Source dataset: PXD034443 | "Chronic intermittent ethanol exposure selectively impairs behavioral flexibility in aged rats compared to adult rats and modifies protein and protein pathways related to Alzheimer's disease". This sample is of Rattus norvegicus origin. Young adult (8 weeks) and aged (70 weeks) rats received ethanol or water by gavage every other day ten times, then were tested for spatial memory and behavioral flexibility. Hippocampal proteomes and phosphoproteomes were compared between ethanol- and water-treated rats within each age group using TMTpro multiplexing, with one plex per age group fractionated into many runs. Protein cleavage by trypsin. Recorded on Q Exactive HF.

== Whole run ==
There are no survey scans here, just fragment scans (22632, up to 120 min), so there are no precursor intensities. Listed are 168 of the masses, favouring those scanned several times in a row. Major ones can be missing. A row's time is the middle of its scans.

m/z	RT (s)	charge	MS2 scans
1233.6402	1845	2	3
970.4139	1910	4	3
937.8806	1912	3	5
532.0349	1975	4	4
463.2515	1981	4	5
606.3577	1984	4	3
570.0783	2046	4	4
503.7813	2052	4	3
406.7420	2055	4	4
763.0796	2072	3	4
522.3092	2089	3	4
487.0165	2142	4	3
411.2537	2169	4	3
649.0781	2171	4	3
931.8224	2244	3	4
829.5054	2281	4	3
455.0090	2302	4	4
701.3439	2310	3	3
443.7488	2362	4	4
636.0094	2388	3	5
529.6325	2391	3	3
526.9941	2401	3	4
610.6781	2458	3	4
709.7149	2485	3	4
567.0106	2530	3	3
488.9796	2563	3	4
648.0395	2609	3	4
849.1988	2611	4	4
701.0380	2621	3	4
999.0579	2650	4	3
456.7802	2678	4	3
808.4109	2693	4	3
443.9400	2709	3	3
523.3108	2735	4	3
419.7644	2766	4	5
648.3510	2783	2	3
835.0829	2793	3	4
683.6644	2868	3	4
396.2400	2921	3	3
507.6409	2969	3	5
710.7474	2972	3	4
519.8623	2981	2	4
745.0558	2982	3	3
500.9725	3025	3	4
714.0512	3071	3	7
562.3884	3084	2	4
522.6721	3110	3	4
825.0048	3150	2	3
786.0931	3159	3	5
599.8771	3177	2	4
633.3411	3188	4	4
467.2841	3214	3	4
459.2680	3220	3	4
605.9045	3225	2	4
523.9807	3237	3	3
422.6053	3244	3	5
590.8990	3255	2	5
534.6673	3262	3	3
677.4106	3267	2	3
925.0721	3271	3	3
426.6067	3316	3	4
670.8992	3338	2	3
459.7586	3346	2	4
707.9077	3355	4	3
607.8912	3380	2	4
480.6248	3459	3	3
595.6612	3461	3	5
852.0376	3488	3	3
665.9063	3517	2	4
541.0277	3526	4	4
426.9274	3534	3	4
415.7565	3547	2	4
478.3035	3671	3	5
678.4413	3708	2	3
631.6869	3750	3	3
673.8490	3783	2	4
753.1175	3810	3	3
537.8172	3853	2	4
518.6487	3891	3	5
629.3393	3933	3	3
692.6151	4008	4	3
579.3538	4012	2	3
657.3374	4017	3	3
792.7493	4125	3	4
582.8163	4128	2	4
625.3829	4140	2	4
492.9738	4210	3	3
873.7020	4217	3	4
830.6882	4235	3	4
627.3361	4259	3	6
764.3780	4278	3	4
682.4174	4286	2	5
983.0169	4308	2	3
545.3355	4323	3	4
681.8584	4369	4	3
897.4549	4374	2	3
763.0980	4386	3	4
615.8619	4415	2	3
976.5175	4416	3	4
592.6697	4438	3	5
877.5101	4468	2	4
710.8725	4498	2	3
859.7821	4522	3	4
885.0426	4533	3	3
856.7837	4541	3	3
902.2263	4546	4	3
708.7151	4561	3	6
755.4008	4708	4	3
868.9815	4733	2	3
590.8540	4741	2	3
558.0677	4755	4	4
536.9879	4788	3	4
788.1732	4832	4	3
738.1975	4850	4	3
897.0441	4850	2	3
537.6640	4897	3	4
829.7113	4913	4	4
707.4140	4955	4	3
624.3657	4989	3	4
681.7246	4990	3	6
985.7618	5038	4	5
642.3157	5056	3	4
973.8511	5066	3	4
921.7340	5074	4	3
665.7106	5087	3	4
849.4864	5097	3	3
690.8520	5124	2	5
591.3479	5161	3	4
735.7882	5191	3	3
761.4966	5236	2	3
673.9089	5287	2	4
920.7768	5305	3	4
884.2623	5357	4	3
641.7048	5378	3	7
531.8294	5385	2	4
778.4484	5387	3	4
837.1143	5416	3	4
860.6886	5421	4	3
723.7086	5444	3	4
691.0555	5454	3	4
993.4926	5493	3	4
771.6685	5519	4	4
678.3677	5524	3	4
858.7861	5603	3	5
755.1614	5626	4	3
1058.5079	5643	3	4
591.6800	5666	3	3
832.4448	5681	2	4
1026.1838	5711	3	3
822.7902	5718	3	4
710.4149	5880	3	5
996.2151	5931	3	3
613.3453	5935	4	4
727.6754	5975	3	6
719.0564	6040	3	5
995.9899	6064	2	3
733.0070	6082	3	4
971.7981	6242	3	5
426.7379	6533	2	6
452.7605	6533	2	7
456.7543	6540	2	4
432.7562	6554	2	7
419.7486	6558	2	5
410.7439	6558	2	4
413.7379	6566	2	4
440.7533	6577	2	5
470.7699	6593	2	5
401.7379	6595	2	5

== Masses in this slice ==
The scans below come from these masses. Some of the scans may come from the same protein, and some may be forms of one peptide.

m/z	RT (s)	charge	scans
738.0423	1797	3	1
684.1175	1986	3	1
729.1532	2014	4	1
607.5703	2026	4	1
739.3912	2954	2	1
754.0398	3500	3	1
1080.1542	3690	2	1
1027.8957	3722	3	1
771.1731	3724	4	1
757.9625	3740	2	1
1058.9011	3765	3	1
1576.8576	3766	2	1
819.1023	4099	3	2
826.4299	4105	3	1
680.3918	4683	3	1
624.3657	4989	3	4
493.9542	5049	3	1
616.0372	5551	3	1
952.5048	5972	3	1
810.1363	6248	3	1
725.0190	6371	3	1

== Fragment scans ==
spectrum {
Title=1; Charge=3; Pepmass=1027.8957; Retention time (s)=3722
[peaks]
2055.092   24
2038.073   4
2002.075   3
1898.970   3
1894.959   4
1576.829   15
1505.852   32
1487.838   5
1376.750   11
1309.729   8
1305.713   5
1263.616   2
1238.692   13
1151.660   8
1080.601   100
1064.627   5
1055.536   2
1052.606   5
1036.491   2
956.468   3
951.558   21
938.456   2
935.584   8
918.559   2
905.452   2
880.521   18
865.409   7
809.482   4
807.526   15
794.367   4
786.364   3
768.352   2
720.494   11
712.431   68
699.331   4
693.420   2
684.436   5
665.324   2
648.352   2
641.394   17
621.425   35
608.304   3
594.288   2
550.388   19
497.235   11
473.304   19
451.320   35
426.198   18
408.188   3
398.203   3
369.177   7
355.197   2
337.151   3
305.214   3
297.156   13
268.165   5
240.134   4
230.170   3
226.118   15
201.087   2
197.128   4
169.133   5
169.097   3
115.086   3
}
Candidates: {"[+304.2071]-PAPAAPAAEPQAEAPVASSEQSVAVK[+304.2071]": "confident"}
Ion assignments: 1080.601 (b9); 712.431 (b5); 621.425 (y3); 451.320 (y1); 1505.852 (y12); 951.558 (b8); 550.388 (y2); 473.304 (b2); 426.198 (AEPQ internal); 880.521 (b7); 641.394 (b4); 226.118 (PQ internal); 1576.829 (b14); 807.526 (y5); 297.156 (PQA internal); 1238.692 (y9); 720.494 (y4); 1376.750 (b12); 497.235 (PQAEA internal); 935.584 (y6); 1309.729 (y10); 1151.660 (y8); 369.177 (PAAE internal); 1064.627 (y7); 268.165 (APV internal); 1487.838 (y12-H2O); 1052.606 (a9); 169.133 (PV-CO internal); 1305.713 (b11); 684.436 (a5); 240.134 (APA internal); 809.482 (b6); 197.128 (PV internal); 2002.075 (y17); 305.214 (tag ion); 169.097 (AP internal); 918.559 (y6-NH3); 355.197 (PVAS internal); 594.288 (PAAEPQ internal); 201.087 (AE internal)

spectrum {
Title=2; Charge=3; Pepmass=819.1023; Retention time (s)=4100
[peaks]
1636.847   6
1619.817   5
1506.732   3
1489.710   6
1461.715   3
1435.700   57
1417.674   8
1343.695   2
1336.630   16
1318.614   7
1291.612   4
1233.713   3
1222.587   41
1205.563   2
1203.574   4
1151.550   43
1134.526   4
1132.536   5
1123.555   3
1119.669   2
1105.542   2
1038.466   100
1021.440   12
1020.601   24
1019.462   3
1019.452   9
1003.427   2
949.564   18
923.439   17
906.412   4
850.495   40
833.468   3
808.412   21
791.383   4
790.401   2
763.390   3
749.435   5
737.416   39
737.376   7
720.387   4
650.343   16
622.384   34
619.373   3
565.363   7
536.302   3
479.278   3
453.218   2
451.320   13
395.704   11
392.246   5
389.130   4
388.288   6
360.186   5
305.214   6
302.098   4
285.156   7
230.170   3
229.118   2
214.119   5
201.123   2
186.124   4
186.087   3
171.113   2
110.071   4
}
Candidates: {"[+304.2071]-SSGNSADDLANVAVIDGNK[+304.2071]": "confident"}
Ion assignments: 1038.466 (b8); 1435.700 (b12); 1151.550 (b9); 1222.587 (b10); 850.495 (y5); 737.416 (y4); 622.384 (y3); 1020.601 (y7); 808.412 (b6); 949.564 (y6); 923.439 (b7); 1336.630 (b11); 650.343 (b4); 451.320 (y1); 1021.440 (b8-NH3); 565.363 (y2); 285.156 (ANV internal); 737.376 (b5); 1318.614 (b11-H2O); 305.214 (tag ion); 1489.710 (b13-NH3); 214.119 (NV internal); 392.246 (b1); 302.098 (ADD internal); 791.383 (b6-NH3); 906.412 (b7-NH3); 1134.526 (b9-NH3); 389.130 (SADD internal); 720.387 (y4-NH3); 186.124 (NV-CO internal); 186.087 (AN internal); 833.468 (y5-NH3); 1506.732 (b13); 536.302 (b3); 1123.555 (a9); 479.278 (b2); 1233.713 (y9); 229.118 (DL internal); 1205.563 (b10-NH3); 171.113 (VA internal); 790.401 (b6-H2O); 1119.669 (y8); 201.123 (DL-CO internal)

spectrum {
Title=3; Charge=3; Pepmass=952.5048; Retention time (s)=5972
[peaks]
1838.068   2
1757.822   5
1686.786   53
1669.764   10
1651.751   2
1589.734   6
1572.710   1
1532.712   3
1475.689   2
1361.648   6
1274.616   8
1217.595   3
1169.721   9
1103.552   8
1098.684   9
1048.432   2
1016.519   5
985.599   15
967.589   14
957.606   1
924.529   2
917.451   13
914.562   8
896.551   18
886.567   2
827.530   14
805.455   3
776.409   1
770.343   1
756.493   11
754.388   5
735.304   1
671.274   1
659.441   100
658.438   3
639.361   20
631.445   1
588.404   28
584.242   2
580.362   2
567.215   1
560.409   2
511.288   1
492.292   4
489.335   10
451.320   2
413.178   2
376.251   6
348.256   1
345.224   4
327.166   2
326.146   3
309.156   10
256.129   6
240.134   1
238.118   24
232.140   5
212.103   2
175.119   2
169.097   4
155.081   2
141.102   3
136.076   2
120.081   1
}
Candidates: {"[+304.2071]-ALVAPASALAPGGNSGNSVYDFFLGR": "confident"}
Ion assignments: 659.441 (b4); 1686.786 (y16); 588.404 (b3); 238.118 (PAS-H2O internal); 639.361 (y5); 896.551 (b7-H2O); 985.599 (b8); 967.589 (b8-H2O); 827.530 (b6); 917.451 (y7); 756.493 (b5); 1669.764 (y16-NH3); 489.335 (b2); 1098.684 (b9); 1169.721 (b10); 914.562 (b7); 1103.552 (y9); 1274.616 (y11); 1361.648 (y12); 256.129 (PAS internal); 1589.734 (y15); 376.251 (b1); 754.388 (y6); 1757.822 (y17); 1016.519 (y8); 232.140 (y2); 169.097 (AP internal); 345.224 (y3); 492.292 (y4); 326.146 (PGGN internal); 1532.712 (y14); 1217.595 (y10); 141.102 (AP-CO internal); 327.166 (APAS internal); 175.119 (y1); 1475.689 (y13); 212.103 (PGG internal); 155.081 (PG internal); 136.076 (imm. Y); 413.178 (PGGNS internal); 886.567 (a7); 560.409 (a3); 1572.710 (y15-NH3); 631.445 (a4); 120.081 (imm. F); 511.288 (PASALA internal); 240.134 (APA internal); 348.256 (a1); 957.606 (a8)

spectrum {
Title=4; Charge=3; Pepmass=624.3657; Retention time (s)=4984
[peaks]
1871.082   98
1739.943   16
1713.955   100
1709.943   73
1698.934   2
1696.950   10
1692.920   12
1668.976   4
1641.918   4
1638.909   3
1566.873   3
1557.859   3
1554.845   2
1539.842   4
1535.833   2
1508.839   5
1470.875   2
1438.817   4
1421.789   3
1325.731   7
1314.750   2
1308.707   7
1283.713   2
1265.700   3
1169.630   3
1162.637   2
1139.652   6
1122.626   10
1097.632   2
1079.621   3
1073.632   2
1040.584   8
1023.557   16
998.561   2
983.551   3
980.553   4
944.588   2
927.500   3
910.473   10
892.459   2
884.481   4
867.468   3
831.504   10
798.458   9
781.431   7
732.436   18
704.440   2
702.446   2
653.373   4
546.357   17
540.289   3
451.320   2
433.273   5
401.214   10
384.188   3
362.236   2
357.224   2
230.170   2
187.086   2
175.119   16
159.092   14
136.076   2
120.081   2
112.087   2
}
Candidates: {"[+304.2071]-GALWVLEQLRPER": "confident"}
Ion assignments: 1871.082 (precursor); 732.436 (b4); 546.357 (b3); 175.119 (y1); 1023.557 (y8-NH3); 159.092 (imm. W); 1122.626 (y9-NH3); 910.473 (y7-NH3); 401.214 (y3); 831.504 (b5); 798.458 (y6); 1040.584 (y8); 1325.731 (y10); 1308.707 (y10-NH3); 781.431 (y6-NH3); 1139.652 (y9); 433.273 (b2); 1438.817 (y11); 653.373 (y5-NH3); 927.500 (y7); 540.289 (y4-NH3); 384.188 (y3-NH3); 1421.789 (y11-NH3); 704.440 (a4); 1470.875 (b10); 112.087 (imm. R-NH3); 1073.632 (b7); 362.236 (b1); 944.588 (b6)

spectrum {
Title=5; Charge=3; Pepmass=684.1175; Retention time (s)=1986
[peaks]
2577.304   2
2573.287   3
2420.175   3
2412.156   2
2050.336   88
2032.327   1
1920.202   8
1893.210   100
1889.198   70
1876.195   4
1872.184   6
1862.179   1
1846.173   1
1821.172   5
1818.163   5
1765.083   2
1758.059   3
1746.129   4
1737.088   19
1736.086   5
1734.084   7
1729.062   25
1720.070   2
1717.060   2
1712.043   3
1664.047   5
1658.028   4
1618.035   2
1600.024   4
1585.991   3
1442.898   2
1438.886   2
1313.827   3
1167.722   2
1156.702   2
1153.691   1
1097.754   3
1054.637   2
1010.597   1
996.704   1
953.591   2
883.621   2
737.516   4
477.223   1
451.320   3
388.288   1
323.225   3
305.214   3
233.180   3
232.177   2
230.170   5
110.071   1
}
Candidates: {"[+304.2071]-K[+304.2071]SETLK[+304.2071]K[+304.2071]": "probable"}
Ion assignments: 2050.336 (precursor); 737.516 (b1); 1600.024 (b6); 451.320 (y1); 1313.827 (y6); 305.214 (tag ion); 1097.754 (y4); 953.591 (b3); 1167.722 (b5); 883.621 (y2); 1054.637 (b4); 996.704 (y3)

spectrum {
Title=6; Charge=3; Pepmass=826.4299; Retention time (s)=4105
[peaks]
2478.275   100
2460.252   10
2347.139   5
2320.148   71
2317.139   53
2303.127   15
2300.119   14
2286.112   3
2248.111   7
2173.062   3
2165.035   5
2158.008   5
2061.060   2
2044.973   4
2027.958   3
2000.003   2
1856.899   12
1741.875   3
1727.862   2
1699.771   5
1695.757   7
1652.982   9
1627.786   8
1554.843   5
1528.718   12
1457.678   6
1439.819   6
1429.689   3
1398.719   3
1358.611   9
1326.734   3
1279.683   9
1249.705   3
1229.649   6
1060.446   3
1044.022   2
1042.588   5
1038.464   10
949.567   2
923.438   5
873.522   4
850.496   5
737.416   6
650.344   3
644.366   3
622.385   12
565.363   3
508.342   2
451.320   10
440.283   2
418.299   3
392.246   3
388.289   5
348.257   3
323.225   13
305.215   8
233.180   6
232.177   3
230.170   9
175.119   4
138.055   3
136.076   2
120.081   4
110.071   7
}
Candidates: unidentified

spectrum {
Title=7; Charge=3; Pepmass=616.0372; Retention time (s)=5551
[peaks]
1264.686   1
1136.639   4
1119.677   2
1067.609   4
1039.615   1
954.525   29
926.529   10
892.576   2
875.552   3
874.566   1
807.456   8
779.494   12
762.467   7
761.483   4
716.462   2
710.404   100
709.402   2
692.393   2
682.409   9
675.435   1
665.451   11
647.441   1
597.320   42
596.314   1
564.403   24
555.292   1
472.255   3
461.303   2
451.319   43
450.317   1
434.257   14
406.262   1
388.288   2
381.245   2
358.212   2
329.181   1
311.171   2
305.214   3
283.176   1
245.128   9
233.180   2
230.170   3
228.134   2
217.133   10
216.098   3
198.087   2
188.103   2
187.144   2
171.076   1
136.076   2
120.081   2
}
Candidates: {"[+304.2071]-EYLPFLNTLK[+304.2071]": "confident"}
Ion assignments: 710.404 (b3); 451.319 (y1); 597.320 (b2); 954.525 (b5); 564.403 (y2); 434.257 (b1); 779.494 (y4); 665.451 (y3); 217.133 (PF-CO internal); 926.529 (a5); 682.409 (a3); 245.128 (PF internal); 807.456 (b4); 762.467 (y4-NH3); 761.483 (y4-H2O); 1067.609 (b6); 216.098 (NT internal); 305.214 (tag ion); 472.255 (PFLN internal); 875.552 (y5-NH3); 228.134 (LN internal); 198.087 (NT-H2O internal); 358.212 (LPF internal); 311.171 (LNT-H2O internal); 892.576 (y5); 136.076 (imm. Y); 692.393 (b3-H2O); 120.081 (imm. F); 1119.677 (y7-NH3); 381.245 (y4-H2O 2+); 188.103 (NT-CO internal); 1264.686 (b8-H2O); 329.181 (LNT internal); 647.441 (y3-H2O); 1039.615 (a6); 406.262 (a1); 874.566 (y5-H2O)

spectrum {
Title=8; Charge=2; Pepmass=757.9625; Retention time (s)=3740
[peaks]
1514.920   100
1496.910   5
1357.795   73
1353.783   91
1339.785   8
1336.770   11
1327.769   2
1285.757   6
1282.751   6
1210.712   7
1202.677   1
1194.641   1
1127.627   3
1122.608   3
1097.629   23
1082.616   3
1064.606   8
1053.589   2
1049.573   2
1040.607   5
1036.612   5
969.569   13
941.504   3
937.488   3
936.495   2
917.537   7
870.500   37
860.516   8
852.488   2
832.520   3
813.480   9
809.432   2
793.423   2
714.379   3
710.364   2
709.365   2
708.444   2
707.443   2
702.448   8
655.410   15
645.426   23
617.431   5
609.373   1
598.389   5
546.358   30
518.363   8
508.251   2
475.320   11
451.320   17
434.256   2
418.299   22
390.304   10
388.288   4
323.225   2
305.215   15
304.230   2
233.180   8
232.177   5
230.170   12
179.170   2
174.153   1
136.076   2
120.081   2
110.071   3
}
Candidates: {"[+304.2071]-LGAVGGTGFK[+304.2071]": "confident"}
Ion assignments: 1514.920 (precursor); 870.500 (y6); 546.358 (b3); 645.426 (b4); 1097.629 (y9); 418.299 (b1); 451.320 (y1); 305.215 (tag ion); 655.410 (y3); 969.569 (y7); 475.320 (b2); 390.304 (a1); 813.480 (y5); 1064.606 (b9); 518.363 (a3); 860.516 (b7); 702.448 (b5); 917.537 (b8); 1036.612 (a9); 617.431 (a4); 1040.607 (y8); 598.389 (y2); 832.520 (a7); 120.081 (imm. F); 852.488 (y6-H2O)

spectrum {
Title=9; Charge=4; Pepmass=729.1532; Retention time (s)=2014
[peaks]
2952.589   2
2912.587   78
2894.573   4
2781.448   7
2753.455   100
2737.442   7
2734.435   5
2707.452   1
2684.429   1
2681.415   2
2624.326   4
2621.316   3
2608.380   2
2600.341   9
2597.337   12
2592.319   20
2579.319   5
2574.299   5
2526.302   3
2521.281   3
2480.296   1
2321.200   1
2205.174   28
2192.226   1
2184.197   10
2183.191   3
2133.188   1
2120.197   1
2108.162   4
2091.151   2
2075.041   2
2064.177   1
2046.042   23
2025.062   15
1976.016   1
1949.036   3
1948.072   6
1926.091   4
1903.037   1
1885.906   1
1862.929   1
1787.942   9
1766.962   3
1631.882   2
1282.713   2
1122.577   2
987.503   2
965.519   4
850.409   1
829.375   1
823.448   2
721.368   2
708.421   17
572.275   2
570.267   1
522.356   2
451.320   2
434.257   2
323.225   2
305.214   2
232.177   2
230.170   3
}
Candidates: none found

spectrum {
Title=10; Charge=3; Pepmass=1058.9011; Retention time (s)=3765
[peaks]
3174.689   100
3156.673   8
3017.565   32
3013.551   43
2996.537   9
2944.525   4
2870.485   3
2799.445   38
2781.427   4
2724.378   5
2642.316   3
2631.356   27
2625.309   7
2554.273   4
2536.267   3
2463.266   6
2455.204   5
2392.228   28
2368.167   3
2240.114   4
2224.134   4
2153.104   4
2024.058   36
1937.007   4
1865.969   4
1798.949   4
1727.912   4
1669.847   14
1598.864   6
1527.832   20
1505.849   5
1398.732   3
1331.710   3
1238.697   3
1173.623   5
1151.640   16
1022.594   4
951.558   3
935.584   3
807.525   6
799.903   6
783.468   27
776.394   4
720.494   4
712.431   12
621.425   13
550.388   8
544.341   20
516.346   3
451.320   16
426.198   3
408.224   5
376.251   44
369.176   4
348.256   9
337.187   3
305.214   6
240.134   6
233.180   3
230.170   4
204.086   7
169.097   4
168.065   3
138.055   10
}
Compared with scan 1, this peptide measures about 93.02 Da heavier. The peaks in common include that scan's y1, y2, y3, y4, y5, y6, y9 and y12. Moved by the same mass: scan 1's b14 to 1669.847 (b15 here).
Candidates: {"[+304.2071]-APAPAAPAAEPQAEAPVASSEQSVAVK[+304.2071] with a sodium ion in place of a proton (+21.982 Da) (unlocalised)": "probable"}
Ion assignments: 3174.689 (precursor); 376.251 (b1); 2799.445 (y26); 2392.228 (y21); 783.468 (b6); 2631.356 (y24); 544.341 (b3); 451.320 (y1); 1151.640 (b10); 1669.847 (b15); 621.425 (y3); 712.431 (b5); 348.256 (a1); 550.388 (y2); 2625.309 (b25); 2463.266 (y22); 240.134 (APA internal); 305.214 (tag ion); 807.525 (y5); 408.224 (PAPAA internal); 1505.849 (y12); 2455.204 (b23); 2724.378 (b26); 1798.949 (y15); 2554.273 (b24); 1865.969 (b17); 369.176 (PAAE internal); 1937.007 (b18); 2781.427 (y26-H2O); 2153.104 (y18); 169.097 (PA internal); 2224.134 (y19); 1022.594 (b9); 2240.114 (b21); 1727.912 (y14); 720.494 (y4); 516.346 (a3); 951.558 (b8); 2368.167 (b22); 2536.267 (b24-H2O); 935.584 (y6); 337.187 (PAPA internal); 1238.697 (y9); 426.198 (AEPQ internal)

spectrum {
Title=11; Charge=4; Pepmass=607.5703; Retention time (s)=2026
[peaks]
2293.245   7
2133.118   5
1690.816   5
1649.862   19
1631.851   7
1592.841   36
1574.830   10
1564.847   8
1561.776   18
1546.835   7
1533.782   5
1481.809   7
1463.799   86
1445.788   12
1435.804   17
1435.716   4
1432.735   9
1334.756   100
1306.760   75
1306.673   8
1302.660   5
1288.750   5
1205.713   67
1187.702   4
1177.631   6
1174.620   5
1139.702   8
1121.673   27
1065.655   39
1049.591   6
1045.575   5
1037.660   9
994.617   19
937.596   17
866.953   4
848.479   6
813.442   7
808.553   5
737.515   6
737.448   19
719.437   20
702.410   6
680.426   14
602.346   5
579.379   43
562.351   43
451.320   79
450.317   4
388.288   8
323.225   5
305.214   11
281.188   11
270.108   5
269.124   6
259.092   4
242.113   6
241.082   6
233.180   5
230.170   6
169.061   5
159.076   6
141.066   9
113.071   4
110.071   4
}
Candidates: {"[+304.2071]-K[+304.2071]AEGAGT[+79.9663]EEEGTQK[+304.2071]": "probable"}
Ion assignments: 1334.756 (b8-H3PO4); 1463.799 (b9-H3PO4); 451.320 (y1); 1205.713 (b7-H3PO4); 579.379 (y2); 562.351 (y2-NH3); 1065.655 (b5); 1592.841 (b10-H3PO4); 719.437 (y4-H2O); 1649.862 (b11-H3PO4); 737.448 (y4); 994.617 (b4); 1561.776 (b9); 937.596 (b3); 680.426 (y3); 305.214 (tag ion); 1432.735 (b8); 141.066 (GT-H2O internal); 1037.660 (a5); 241.082 (EE-H2O internal); 737.515 (b1); 848.479 (y5-H2O); 159.076 (GT internal); 1690.816 (b10); 1533.782 (a9); 808.553 (b2); 259.092 (EE internal)

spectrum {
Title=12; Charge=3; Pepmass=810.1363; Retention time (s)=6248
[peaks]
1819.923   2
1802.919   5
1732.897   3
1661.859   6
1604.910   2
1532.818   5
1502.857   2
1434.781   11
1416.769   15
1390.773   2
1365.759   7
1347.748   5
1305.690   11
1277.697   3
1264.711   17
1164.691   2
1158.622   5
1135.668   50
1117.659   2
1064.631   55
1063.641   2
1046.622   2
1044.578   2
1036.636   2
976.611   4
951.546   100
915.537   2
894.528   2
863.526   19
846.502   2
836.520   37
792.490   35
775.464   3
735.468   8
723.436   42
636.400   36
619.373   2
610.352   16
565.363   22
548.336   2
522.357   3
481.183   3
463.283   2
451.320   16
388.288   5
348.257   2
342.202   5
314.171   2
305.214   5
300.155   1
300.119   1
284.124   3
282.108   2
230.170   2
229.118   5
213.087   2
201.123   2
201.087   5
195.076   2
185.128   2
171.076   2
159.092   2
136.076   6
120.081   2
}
Candidates: {"[+304.2071]-GTFLLDLAETSLAGVANK[+304.2071]": "confident"}
Ion assignments: 951.546 (b6); 1064.631 (b7); 1135.668 (b8); 723.436 (b4); 836.520 (b5); 636.400 (y3); 792.490 (y5); 565.363 (y2); 863.526 (y6); 1264.711 (b9); 610.352 (b3); 451.320 (y1); 1434.781 (b11-H2O); 735.468 (y4); 1365.759 (b10); 229.118 (LD internal); 1347.748 (b10-H2O); 201.087 (AE internal); 342.202 (LLD internal); 305.214 (tag ion); 976.611 (y7); 775.464 (y5-NH3); 463.283 (b2); 201.123 (SL internal); 619.373 (y3-NH3); 120.081 (imm. F); 1063.641 (y8); 185.128 (LA internal); 548.336 (y2-NH3); 846.502 (y6-NH3); 314.171 (LAE internal); 1046.622 (b7-H2O); 1036.636 (a7); 1117.659 (b8-H2O); 1164.691 (y9); 300.155 (DLA internal)

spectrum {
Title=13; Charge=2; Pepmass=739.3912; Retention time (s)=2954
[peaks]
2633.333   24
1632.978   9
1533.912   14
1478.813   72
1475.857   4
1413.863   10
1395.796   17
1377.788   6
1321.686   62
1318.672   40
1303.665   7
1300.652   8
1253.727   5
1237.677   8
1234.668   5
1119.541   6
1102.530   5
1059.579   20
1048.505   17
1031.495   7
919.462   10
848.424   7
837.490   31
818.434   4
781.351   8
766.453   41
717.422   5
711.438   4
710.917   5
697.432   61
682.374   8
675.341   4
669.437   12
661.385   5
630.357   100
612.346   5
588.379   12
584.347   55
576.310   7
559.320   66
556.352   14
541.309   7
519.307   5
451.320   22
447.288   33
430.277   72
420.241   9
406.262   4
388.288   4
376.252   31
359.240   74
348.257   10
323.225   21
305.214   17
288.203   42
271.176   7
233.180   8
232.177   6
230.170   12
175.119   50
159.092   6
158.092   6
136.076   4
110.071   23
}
Candidates: {"[+304.2071]-AAHLC[+47.9847]AEAALR": "probable"}
Ion assignments: 630.357 (y6); 359.240 (y3); 430.277 (y4); 559.320 (y5); 697.432 (b4); 584.347 (b3); 175.119 (y1); 288.203 (y2); 447.288 (b2); 376.252 (b1); 110.071 (imm. H); 1048.505 (b7); 305.214 (tag ion); 556.352 (a3); 669.437 (a4); 348.257 (a1); 919.462 (b6); 781.351 (y7); 1303.665 (b10); 271.176 (y2-NH3); 1031.495 (y9); 848.424 (b5); 541.309 (y5-H2O); 1119.541 (b8); 158.092 (y1-NH3); 1102.530 (y10); 612.346 (y6-H2O)

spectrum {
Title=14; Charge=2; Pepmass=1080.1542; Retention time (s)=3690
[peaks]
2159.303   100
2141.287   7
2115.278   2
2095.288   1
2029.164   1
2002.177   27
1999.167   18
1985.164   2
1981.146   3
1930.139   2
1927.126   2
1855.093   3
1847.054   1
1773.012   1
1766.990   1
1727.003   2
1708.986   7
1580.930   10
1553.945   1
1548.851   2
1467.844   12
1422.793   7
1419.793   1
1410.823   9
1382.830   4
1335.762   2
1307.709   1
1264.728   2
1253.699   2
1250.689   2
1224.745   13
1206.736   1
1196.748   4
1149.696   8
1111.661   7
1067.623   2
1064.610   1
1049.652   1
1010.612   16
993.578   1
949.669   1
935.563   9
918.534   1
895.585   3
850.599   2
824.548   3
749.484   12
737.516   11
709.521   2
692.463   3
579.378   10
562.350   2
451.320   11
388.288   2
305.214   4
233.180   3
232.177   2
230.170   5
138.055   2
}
Candidates: {"[+304.2071]-K[+304.2071]SADTLWGIQK[+304.2071]": "confident"}
Ion assignments: 2159.303 (precursor); 1010.612 (b4); 1224.745 (b6); 749.484 (y4); 1467.844 (b8); 737.516 (b1); 451.320 (y1); 579.378 (y2); 1580.930 (b9); 1410.823 (b7); 935.563 (y5); 1149.696 (y7); 1708.986 (b10); 1422.793 (y10); 1111.661 (b5); 305.214 (tag ion); 1382.830 (a7); 1196.748 (a6); 692.463 (y3); 824.548 (b2); 895.585 (b3); 1264.728 (y8); 562.350 (y2-NH3); 709.521 (a1); 1335.762 (y9); 1206.736 (b6-H2O); 918.534 (y5-NH3); 993.578 (b4-NH3)

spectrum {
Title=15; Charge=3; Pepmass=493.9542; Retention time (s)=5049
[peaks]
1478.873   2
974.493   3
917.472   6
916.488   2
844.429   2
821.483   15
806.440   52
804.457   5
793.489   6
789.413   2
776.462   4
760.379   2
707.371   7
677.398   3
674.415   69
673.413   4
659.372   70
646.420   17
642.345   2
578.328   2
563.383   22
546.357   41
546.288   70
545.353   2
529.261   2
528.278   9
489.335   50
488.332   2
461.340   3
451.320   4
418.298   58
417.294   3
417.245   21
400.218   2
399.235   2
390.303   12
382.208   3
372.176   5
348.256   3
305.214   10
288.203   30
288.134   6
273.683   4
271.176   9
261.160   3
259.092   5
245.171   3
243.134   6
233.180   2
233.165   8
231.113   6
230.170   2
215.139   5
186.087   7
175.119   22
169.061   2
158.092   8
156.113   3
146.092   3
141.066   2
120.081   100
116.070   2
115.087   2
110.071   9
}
Candidates: {"[+304.2071]-LAGQFLEELR": "confident"}
Ion assignments: 120.081 (imm. F); 546.288 (y4); 659.372 (y5); 674.415 (b4); 418.298 (b1); 806.440 (y6); 489.335 (b2); 546.357 (b3); 288.203 (y2); 175.119 (y1); 417.245 (y3); 646.420 (a4); 821.483 (b5); 390.303 (a1); 305.214 (tag ion); 271.176 (y2-NH3); 528.278 (y4-H2O); 233.165 (FL-CO internal); 158.092 (y1-NH3); 186.087 (GQ internal); 793.489 (a5); 917.472 (y7-NH3); 243.134 (LE internal); 215.139 (LE-CO internal); 804.457 (b5-NH3); 259.092 (EE internal); 372.176 (LEE internal); 261.160 (FL internal); 461.340 (a2); 974.493 (y8-NH3); 399.235 (y3-H2O); 916.488 (y7-H2O); 529.261 (y4-NH3); 642.345 (y5-NH3); 400.218 (y3-NH3); 789.413 (y6-NH3)

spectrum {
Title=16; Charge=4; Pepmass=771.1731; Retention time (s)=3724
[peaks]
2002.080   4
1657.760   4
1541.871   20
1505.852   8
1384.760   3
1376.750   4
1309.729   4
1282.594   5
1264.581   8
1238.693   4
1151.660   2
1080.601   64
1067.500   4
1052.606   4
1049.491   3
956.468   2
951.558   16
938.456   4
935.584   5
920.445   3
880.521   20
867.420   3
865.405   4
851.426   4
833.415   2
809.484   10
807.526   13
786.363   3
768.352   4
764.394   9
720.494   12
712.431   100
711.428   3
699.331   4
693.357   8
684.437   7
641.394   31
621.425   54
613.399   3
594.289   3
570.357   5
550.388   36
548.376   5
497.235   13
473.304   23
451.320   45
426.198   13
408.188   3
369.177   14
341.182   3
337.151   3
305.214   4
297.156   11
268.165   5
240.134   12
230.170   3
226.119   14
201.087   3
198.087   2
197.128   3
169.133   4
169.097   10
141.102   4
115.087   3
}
The same neutral mass as scan 1, at another charge and at about the same time. Recurring here: scan 1's y4, y5, y6, y8, y9, y10, y12 and y17.
Candidates: {"[+304.2071]-PAPAAPAAEPQAEAPVASSEQSVAVK[+304.2071]": "confident"}
Ion assignments: 712.431 (b5); 1080.601 (b9); 621.425 (y3); 451.320 (y1); 550.388 (y2); 641.394 (b4); 473.304 (b2); 880.521 (b7); 951.558 (b8); 226.119 (PQ internal); 369.177 (PAAE internal); 807.526 (y5); 426.198 (AEPQ internal); 497.235 (PQAEA internal); 240.134 (APA internal); 720.494 (y4); 297.156 (PQA internal); 809.484 (b6); 169.097 (AP internal); 1505.852 (y12); 684.437 (a5); 268.165 (APV internal); 570.357 (b3); 935.584 (y6); 141.102 (AP-CO internal); 1052.606 (a9); 1376.750 (b12); 1238.693 (y9); 169.133 (PV-CO internal); 305.214 (tag ion); 2002.080 (y17); 1309.729 (y10); 201.087 (AE internal); 594.289 (PAAEPQ internal); 197.128 (PV internal); 613.399 (a4); 1151.660 (y8)

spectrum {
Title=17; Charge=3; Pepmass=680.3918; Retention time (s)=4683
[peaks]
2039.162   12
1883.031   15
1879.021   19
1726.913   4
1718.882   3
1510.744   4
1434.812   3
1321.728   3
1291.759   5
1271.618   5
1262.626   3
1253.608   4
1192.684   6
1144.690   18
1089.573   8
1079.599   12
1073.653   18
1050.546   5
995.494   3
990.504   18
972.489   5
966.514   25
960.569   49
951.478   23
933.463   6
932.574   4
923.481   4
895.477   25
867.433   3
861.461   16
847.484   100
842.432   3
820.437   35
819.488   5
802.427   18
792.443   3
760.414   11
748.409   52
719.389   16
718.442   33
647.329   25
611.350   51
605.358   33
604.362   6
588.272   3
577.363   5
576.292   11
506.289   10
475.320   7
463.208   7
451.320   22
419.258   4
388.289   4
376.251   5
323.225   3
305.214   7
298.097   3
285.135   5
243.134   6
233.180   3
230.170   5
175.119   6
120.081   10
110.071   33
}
Candidates: {"[+304.2071]-NSVLEIIAFHC[+57.0215]K[+304.2071]": "confident"}
Ion assignments: 847.484 (b5); 748.409 (y3); 611.350 (y2); 960.569 (b6); 718.442 (b4); 605.358 (b3); 110.071 (imm. H); 966.514 (y5); 895.477 (y4); 451.320 (y1); 1073.653 (b7); 1144.690 (b8); 2039.162 (precursor); 1079.599 (y6); 120.081 (imm. F); 506.289 (b2); 305.214 (tag ion); 243.134 (LE internal); 1192.684 (y7); 285.135 (FH internal); 577.363 (a3); 819.488 (a5); 1291.759 (b9); 932.574 (a6); 419.258 (b1); 1321.728 (y8); 298.097 (HC[+57.0215] internal); 1434.812 (y9)

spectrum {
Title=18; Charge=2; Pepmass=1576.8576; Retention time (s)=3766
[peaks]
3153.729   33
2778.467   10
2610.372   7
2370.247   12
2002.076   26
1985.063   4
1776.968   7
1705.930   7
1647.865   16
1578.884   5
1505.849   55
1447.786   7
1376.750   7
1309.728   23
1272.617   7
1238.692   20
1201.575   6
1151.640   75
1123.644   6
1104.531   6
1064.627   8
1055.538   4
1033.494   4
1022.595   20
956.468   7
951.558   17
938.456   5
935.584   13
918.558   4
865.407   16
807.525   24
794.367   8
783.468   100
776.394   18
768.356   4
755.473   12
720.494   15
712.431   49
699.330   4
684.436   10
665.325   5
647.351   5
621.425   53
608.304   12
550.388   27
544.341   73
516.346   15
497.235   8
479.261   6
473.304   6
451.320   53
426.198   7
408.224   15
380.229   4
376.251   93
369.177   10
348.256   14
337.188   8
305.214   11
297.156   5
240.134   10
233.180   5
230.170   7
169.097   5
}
Compared with scan 10, this peptide measures about 21.98 Da lighter. The peaks in common include scan 10's y1, y2, y3, y4, y5, y6, y9 and y12. Moved by the same mass: scan 10's b15 to 1647.865, y14 to 1705.930, y15 to 1776.968, y21 to 2370.247.
Candidates: {"[+304.2071]-APAPAAPAAEPQAEAPVASSEQSVAVK[+304.2071]": "confident"}
Ion assignments: 783.468 (b6); 376.251 (b1); 1151.640 (b10); 544.341 (b3); 1505.849 (y12); 621.425 (y3); 451.320 (y1); 712.431 (b5); 550.388 (y2); 807.525 (y5); 1309.728 (y10); 1022.595 (b9); 1238.692 (y9); 951.558 (b8); 1647.865 (b15); 720.494 (y4); 408.224 (PAPAA internal); 516.346 (a3); 348.256 (a1); 935.584 (y6); 755.473 (a6); 2370.247 (y21); 305.214 (tag ion); 684.436 (a5); 369.177 (PAAE internal); 240.134 (APA internal); 497.235 (PQAEA internal); 337.188 (PAPA internal); 1064.627 (y7); 1705.930 (y14); 1447.786 (b13); 426.198 (AEPQ internal); 1376.750 (b12); 1776.968 (y15); 479.261 (PAAPAA internal); 473.304 (b2); 1123.644 (a10); 169.097 (PA internal); 297.156 (PQA internal); 918.558 (y6-NH3)

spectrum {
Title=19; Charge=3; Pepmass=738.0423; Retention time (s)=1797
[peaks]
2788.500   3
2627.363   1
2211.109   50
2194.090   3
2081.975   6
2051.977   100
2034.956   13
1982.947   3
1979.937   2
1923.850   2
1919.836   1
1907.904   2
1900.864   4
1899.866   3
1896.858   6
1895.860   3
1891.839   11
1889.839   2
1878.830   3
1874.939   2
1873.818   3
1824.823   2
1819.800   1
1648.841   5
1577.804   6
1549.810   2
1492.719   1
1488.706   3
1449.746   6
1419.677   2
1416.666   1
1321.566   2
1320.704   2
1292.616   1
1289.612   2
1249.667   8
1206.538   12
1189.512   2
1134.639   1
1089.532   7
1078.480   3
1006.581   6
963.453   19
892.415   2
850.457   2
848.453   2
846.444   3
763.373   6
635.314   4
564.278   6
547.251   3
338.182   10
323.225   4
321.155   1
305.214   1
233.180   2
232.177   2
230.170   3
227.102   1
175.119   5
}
Candidates: {"[+304.2071]-N[-17.0265]GK[+304.2071]DQDAEQAPEYR": "likely"}
Ion assignments: 963.453 (y8); 1206.538 (y10); 338.182 (y2); 1249.667 (b6); 1006.581 (b4); 1449.746 (b8); 564.278 (y4); 1577.804 (b9); 763.373 (y6); 1648.841 (b10); 175.119 (y1); 635.314 (y5); 547.251 (y4-NH3); 1078.480 (y9); 1874.939 (b12); 892.415 (y7); 1189.512 (y10-NH3); 1320.704 (b7); 1321.566 (y11); 1549.810 (a9); 321.155 (y2-NH3); 305.214 (tag ion); 1134.639 (b5)

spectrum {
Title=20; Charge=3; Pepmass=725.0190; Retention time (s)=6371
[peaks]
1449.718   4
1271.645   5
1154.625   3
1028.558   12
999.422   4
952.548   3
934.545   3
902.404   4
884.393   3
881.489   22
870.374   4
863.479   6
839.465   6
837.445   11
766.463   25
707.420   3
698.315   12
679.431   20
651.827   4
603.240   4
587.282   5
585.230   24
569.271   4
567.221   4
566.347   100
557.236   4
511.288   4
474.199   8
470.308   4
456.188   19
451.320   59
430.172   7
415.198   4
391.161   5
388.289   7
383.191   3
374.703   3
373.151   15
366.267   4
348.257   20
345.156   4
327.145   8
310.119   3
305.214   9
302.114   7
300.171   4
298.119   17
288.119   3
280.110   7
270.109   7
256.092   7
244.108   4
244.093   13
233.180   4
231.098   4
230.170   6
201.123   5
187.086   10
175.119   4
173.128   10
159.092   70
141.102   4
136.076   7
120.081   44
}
Candidates: {"[+42.0106]-SWGTELWDQFDSLDK[+304.2071]": "confident"}
Ion assignments: 566.347 (y2); 159.092 (imm. W); 451.320 (y1); 120.081 (imm. F); 766.463 (y4); 585.230 (b5-H2O); 881.489 (y5); 679.431 (y3); 456.188 (b4-H2O); 298.119 (b2-H2O); 373.151 (b3); 244.093 (DQ internal); 1028.558 (y6); 698.315 (b6-H2O); 173.128 (SL-CO internal); 305.214 (tag ion); 474.199 (b4); 430.172 (WDQ internal); 302.114 (WD internal); 270.109 (GTE-H2O internal); 863.479 (y5-H2O); 1271.645 (y8); 201.123 (SL internal); 391.161 (DQF internal); 300.171 (LW internal); 231.098 (TE internal); 603.240 (b5); 999.422 (b8-H2O); 902.404 (b7); 345.156 (a3); 244.108 (WG internal); 415.198 (LWD internal); 884.393 (b7-H2O); 288.119 (GTE internal)
Likely also present: [+304.2071]-AMTTGAIAAMLSTILYSR, 3+, precursor 725.73. Ions: 175.119 (y1); 837.445 (b6); 839.465 (y7); 952.548 (y8); 1154.625 (y10)

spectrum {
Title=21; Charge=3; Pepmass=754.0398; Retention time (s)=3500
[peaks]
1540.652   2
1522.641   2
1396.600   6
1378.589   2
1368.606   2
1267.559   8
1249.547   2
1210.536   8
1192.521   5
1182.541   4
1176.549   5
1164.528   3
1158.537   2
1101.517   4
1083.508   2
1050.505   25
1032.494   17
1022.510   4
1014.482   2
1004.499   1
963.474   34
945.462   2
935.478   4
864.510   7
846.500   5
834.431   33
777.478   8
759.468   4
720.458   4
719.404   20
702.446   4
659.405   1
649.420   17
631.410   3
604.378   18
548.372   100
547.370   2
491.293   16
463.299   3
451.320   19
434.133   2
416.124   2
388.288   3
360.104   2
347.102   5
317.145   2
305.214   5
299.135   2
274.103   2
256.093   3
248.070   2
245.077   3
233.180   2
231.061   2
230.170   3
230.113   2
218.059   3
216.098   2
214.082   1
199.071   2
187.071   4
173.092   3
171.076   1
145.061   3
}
Candidates: {"[+304.2071]-WIDDESC[+57.0215]GESGATPK[+304.2071]": "confident"}
Ion assignments: 548.372 (y2); 963.474 (b5); 834.431 (b4); 1050.505 (b6); 719.404 (b3); 451.320 (y1); 604.378 (b2); 1032.494 (b6-H2O); 649.420 (y3); 491.293 (b1); 777.478 (y5); 1210.536 (b7); 1267.559 (b8); 864.510 (y6); 1396.600 (b9); 1192.521 (b7-H2O); 305.214 (tag ion); 846.500 (y6-H2O); 347.102 (C[+57.0215]GE internal); 935.478 (a5); 1182.541 (a7); 187.071 (GE internal); 720.458 (y4); 702.446 (y4-H2O); 759.468 (y5-H2O); 1022.510 (a6); 631.410 (y3-H2O); 463.299 (a1); 245.077 (DE internal); 218.059 (C[+57.0215]G internal); 256.093 (GES-H2O internal); 173.092 (AT internal); 145.061 (SG internal); 216.098 (SGA internal); 317.145 (SGAT internal); 1368.606 (a9); 230.113 (GAT internal); 1249.547 (b8-H2O); 248.070 (SC[+57.0215] internal); 360.104 (DDE internal); 231.061 (DD internal); 1540.652 (b11); 274.103 (GES internal); 434.133 (ESC[+57.0215]G internal); 945.462 (b5-H2O); 1522.641 (b11-H2O); 1378.589 (b9-H2O)

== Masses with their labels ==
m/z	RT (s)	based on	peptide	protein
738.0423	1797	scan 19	[+304.2071]-N[-17.0265]GK[+304.2071]DQDAEQAPEYR (uncertain)	Mog, if the peptide is right
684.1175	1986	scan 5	[+304.2071]-K[+304.2071]SETLK[+304.2071]K[+304.2071]	Aars1
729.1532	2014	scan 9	unknown	-
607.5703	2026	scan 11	[+304.2071]-K[+304.2071]AEGAGT[+79.9663]EEEGTQK[+304.2071]	Basp1
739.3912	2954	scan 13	[+304.2071]-AAHLC[+47.9847]AEAALR	Pa2g4
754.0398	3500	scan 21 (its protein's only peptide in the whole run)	[+304.2071]-WIDDESC[+57.0215]GESGATPK[+304.2071]	Amz2 (rests on one peptide)
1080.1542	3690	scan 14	[+304.2071]-K[+304.2071]SADTLWGIQK[+304.2071]	Ldha
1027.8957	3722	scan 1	[+304.2071]-PAPAAPAAEPQAEAPVASSEQSVAVK[+304.2071]	Basp1
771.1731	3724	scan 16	[+304.2071]-PAPAAPAAEPQAEAPVASSEQSVAVK[+304.2071]	Basp1
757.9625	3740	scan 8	[+304.2071]-LGAVGGTGFK[+304.2071]	Elp1
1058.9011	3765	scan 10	[+304.2071]-APAPAAPAAEPQAEAPVASSEQSVAVK[+304.2071] with a sodium ion in place of a proton (+21.982 Da); the site is not settled	Basp1
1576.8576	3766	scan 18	[+304.2071]-APAPAAPAAEPQAEAPVASSEQSVAVK[+304.2071]	Basp1
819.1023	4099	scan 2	[+304.2071]-SSGNSADDLANVAVIDGNK[+304.2071]	Elp1
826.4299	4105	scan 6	unknown	-
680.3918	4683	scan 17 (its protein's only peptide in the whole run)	[+304.2071]-NSVLEIIAFHC[+57.0215]K[+304.2071]	Trpv2 (rests on one peptide)
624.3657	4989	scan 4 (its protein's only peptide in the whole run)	[+304.2071]-GALWVLEQLRPER	Endog (rests on one peptide)
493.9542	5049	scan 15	[+304.2071]-LAGQFLEELR	Mog
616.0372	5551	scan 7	[+304.2071]-EYLPFLNTLK[+304.2071]	Elp1
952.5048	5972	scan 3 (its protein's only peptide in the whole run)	[+304.2071]-ALVAPASALAPGGNSGNSVYDFFLGR	Tm7sf2 (rests on one peptide)
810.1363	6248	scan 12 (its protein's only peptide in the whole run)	[+304.2071]-GTFLLDLAETSLAGVANK[+304.2071]	Slc4a1 (rests on one peptide)
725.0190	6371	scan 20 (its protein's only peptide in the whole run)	[+42.0106]-SWGTELWDQFDSLDK[+304.2071]	Fnbp1l (rests on one peptide)

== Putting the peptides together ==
- Scans 1, 10, 11, 16 and 18: 3 peptides of Brain acid soluble protein 1 (Basp1, Q05175). These scans cover residues 25-38 and 193-219 of its 220 residues.
- Scans 2, 7 and 8: 3 peptides of Elongator complex protein 1 (Elp1, Q8VHU4). These scans cover residues 380-398, 463-472 and 915-924 of its 1331 residues.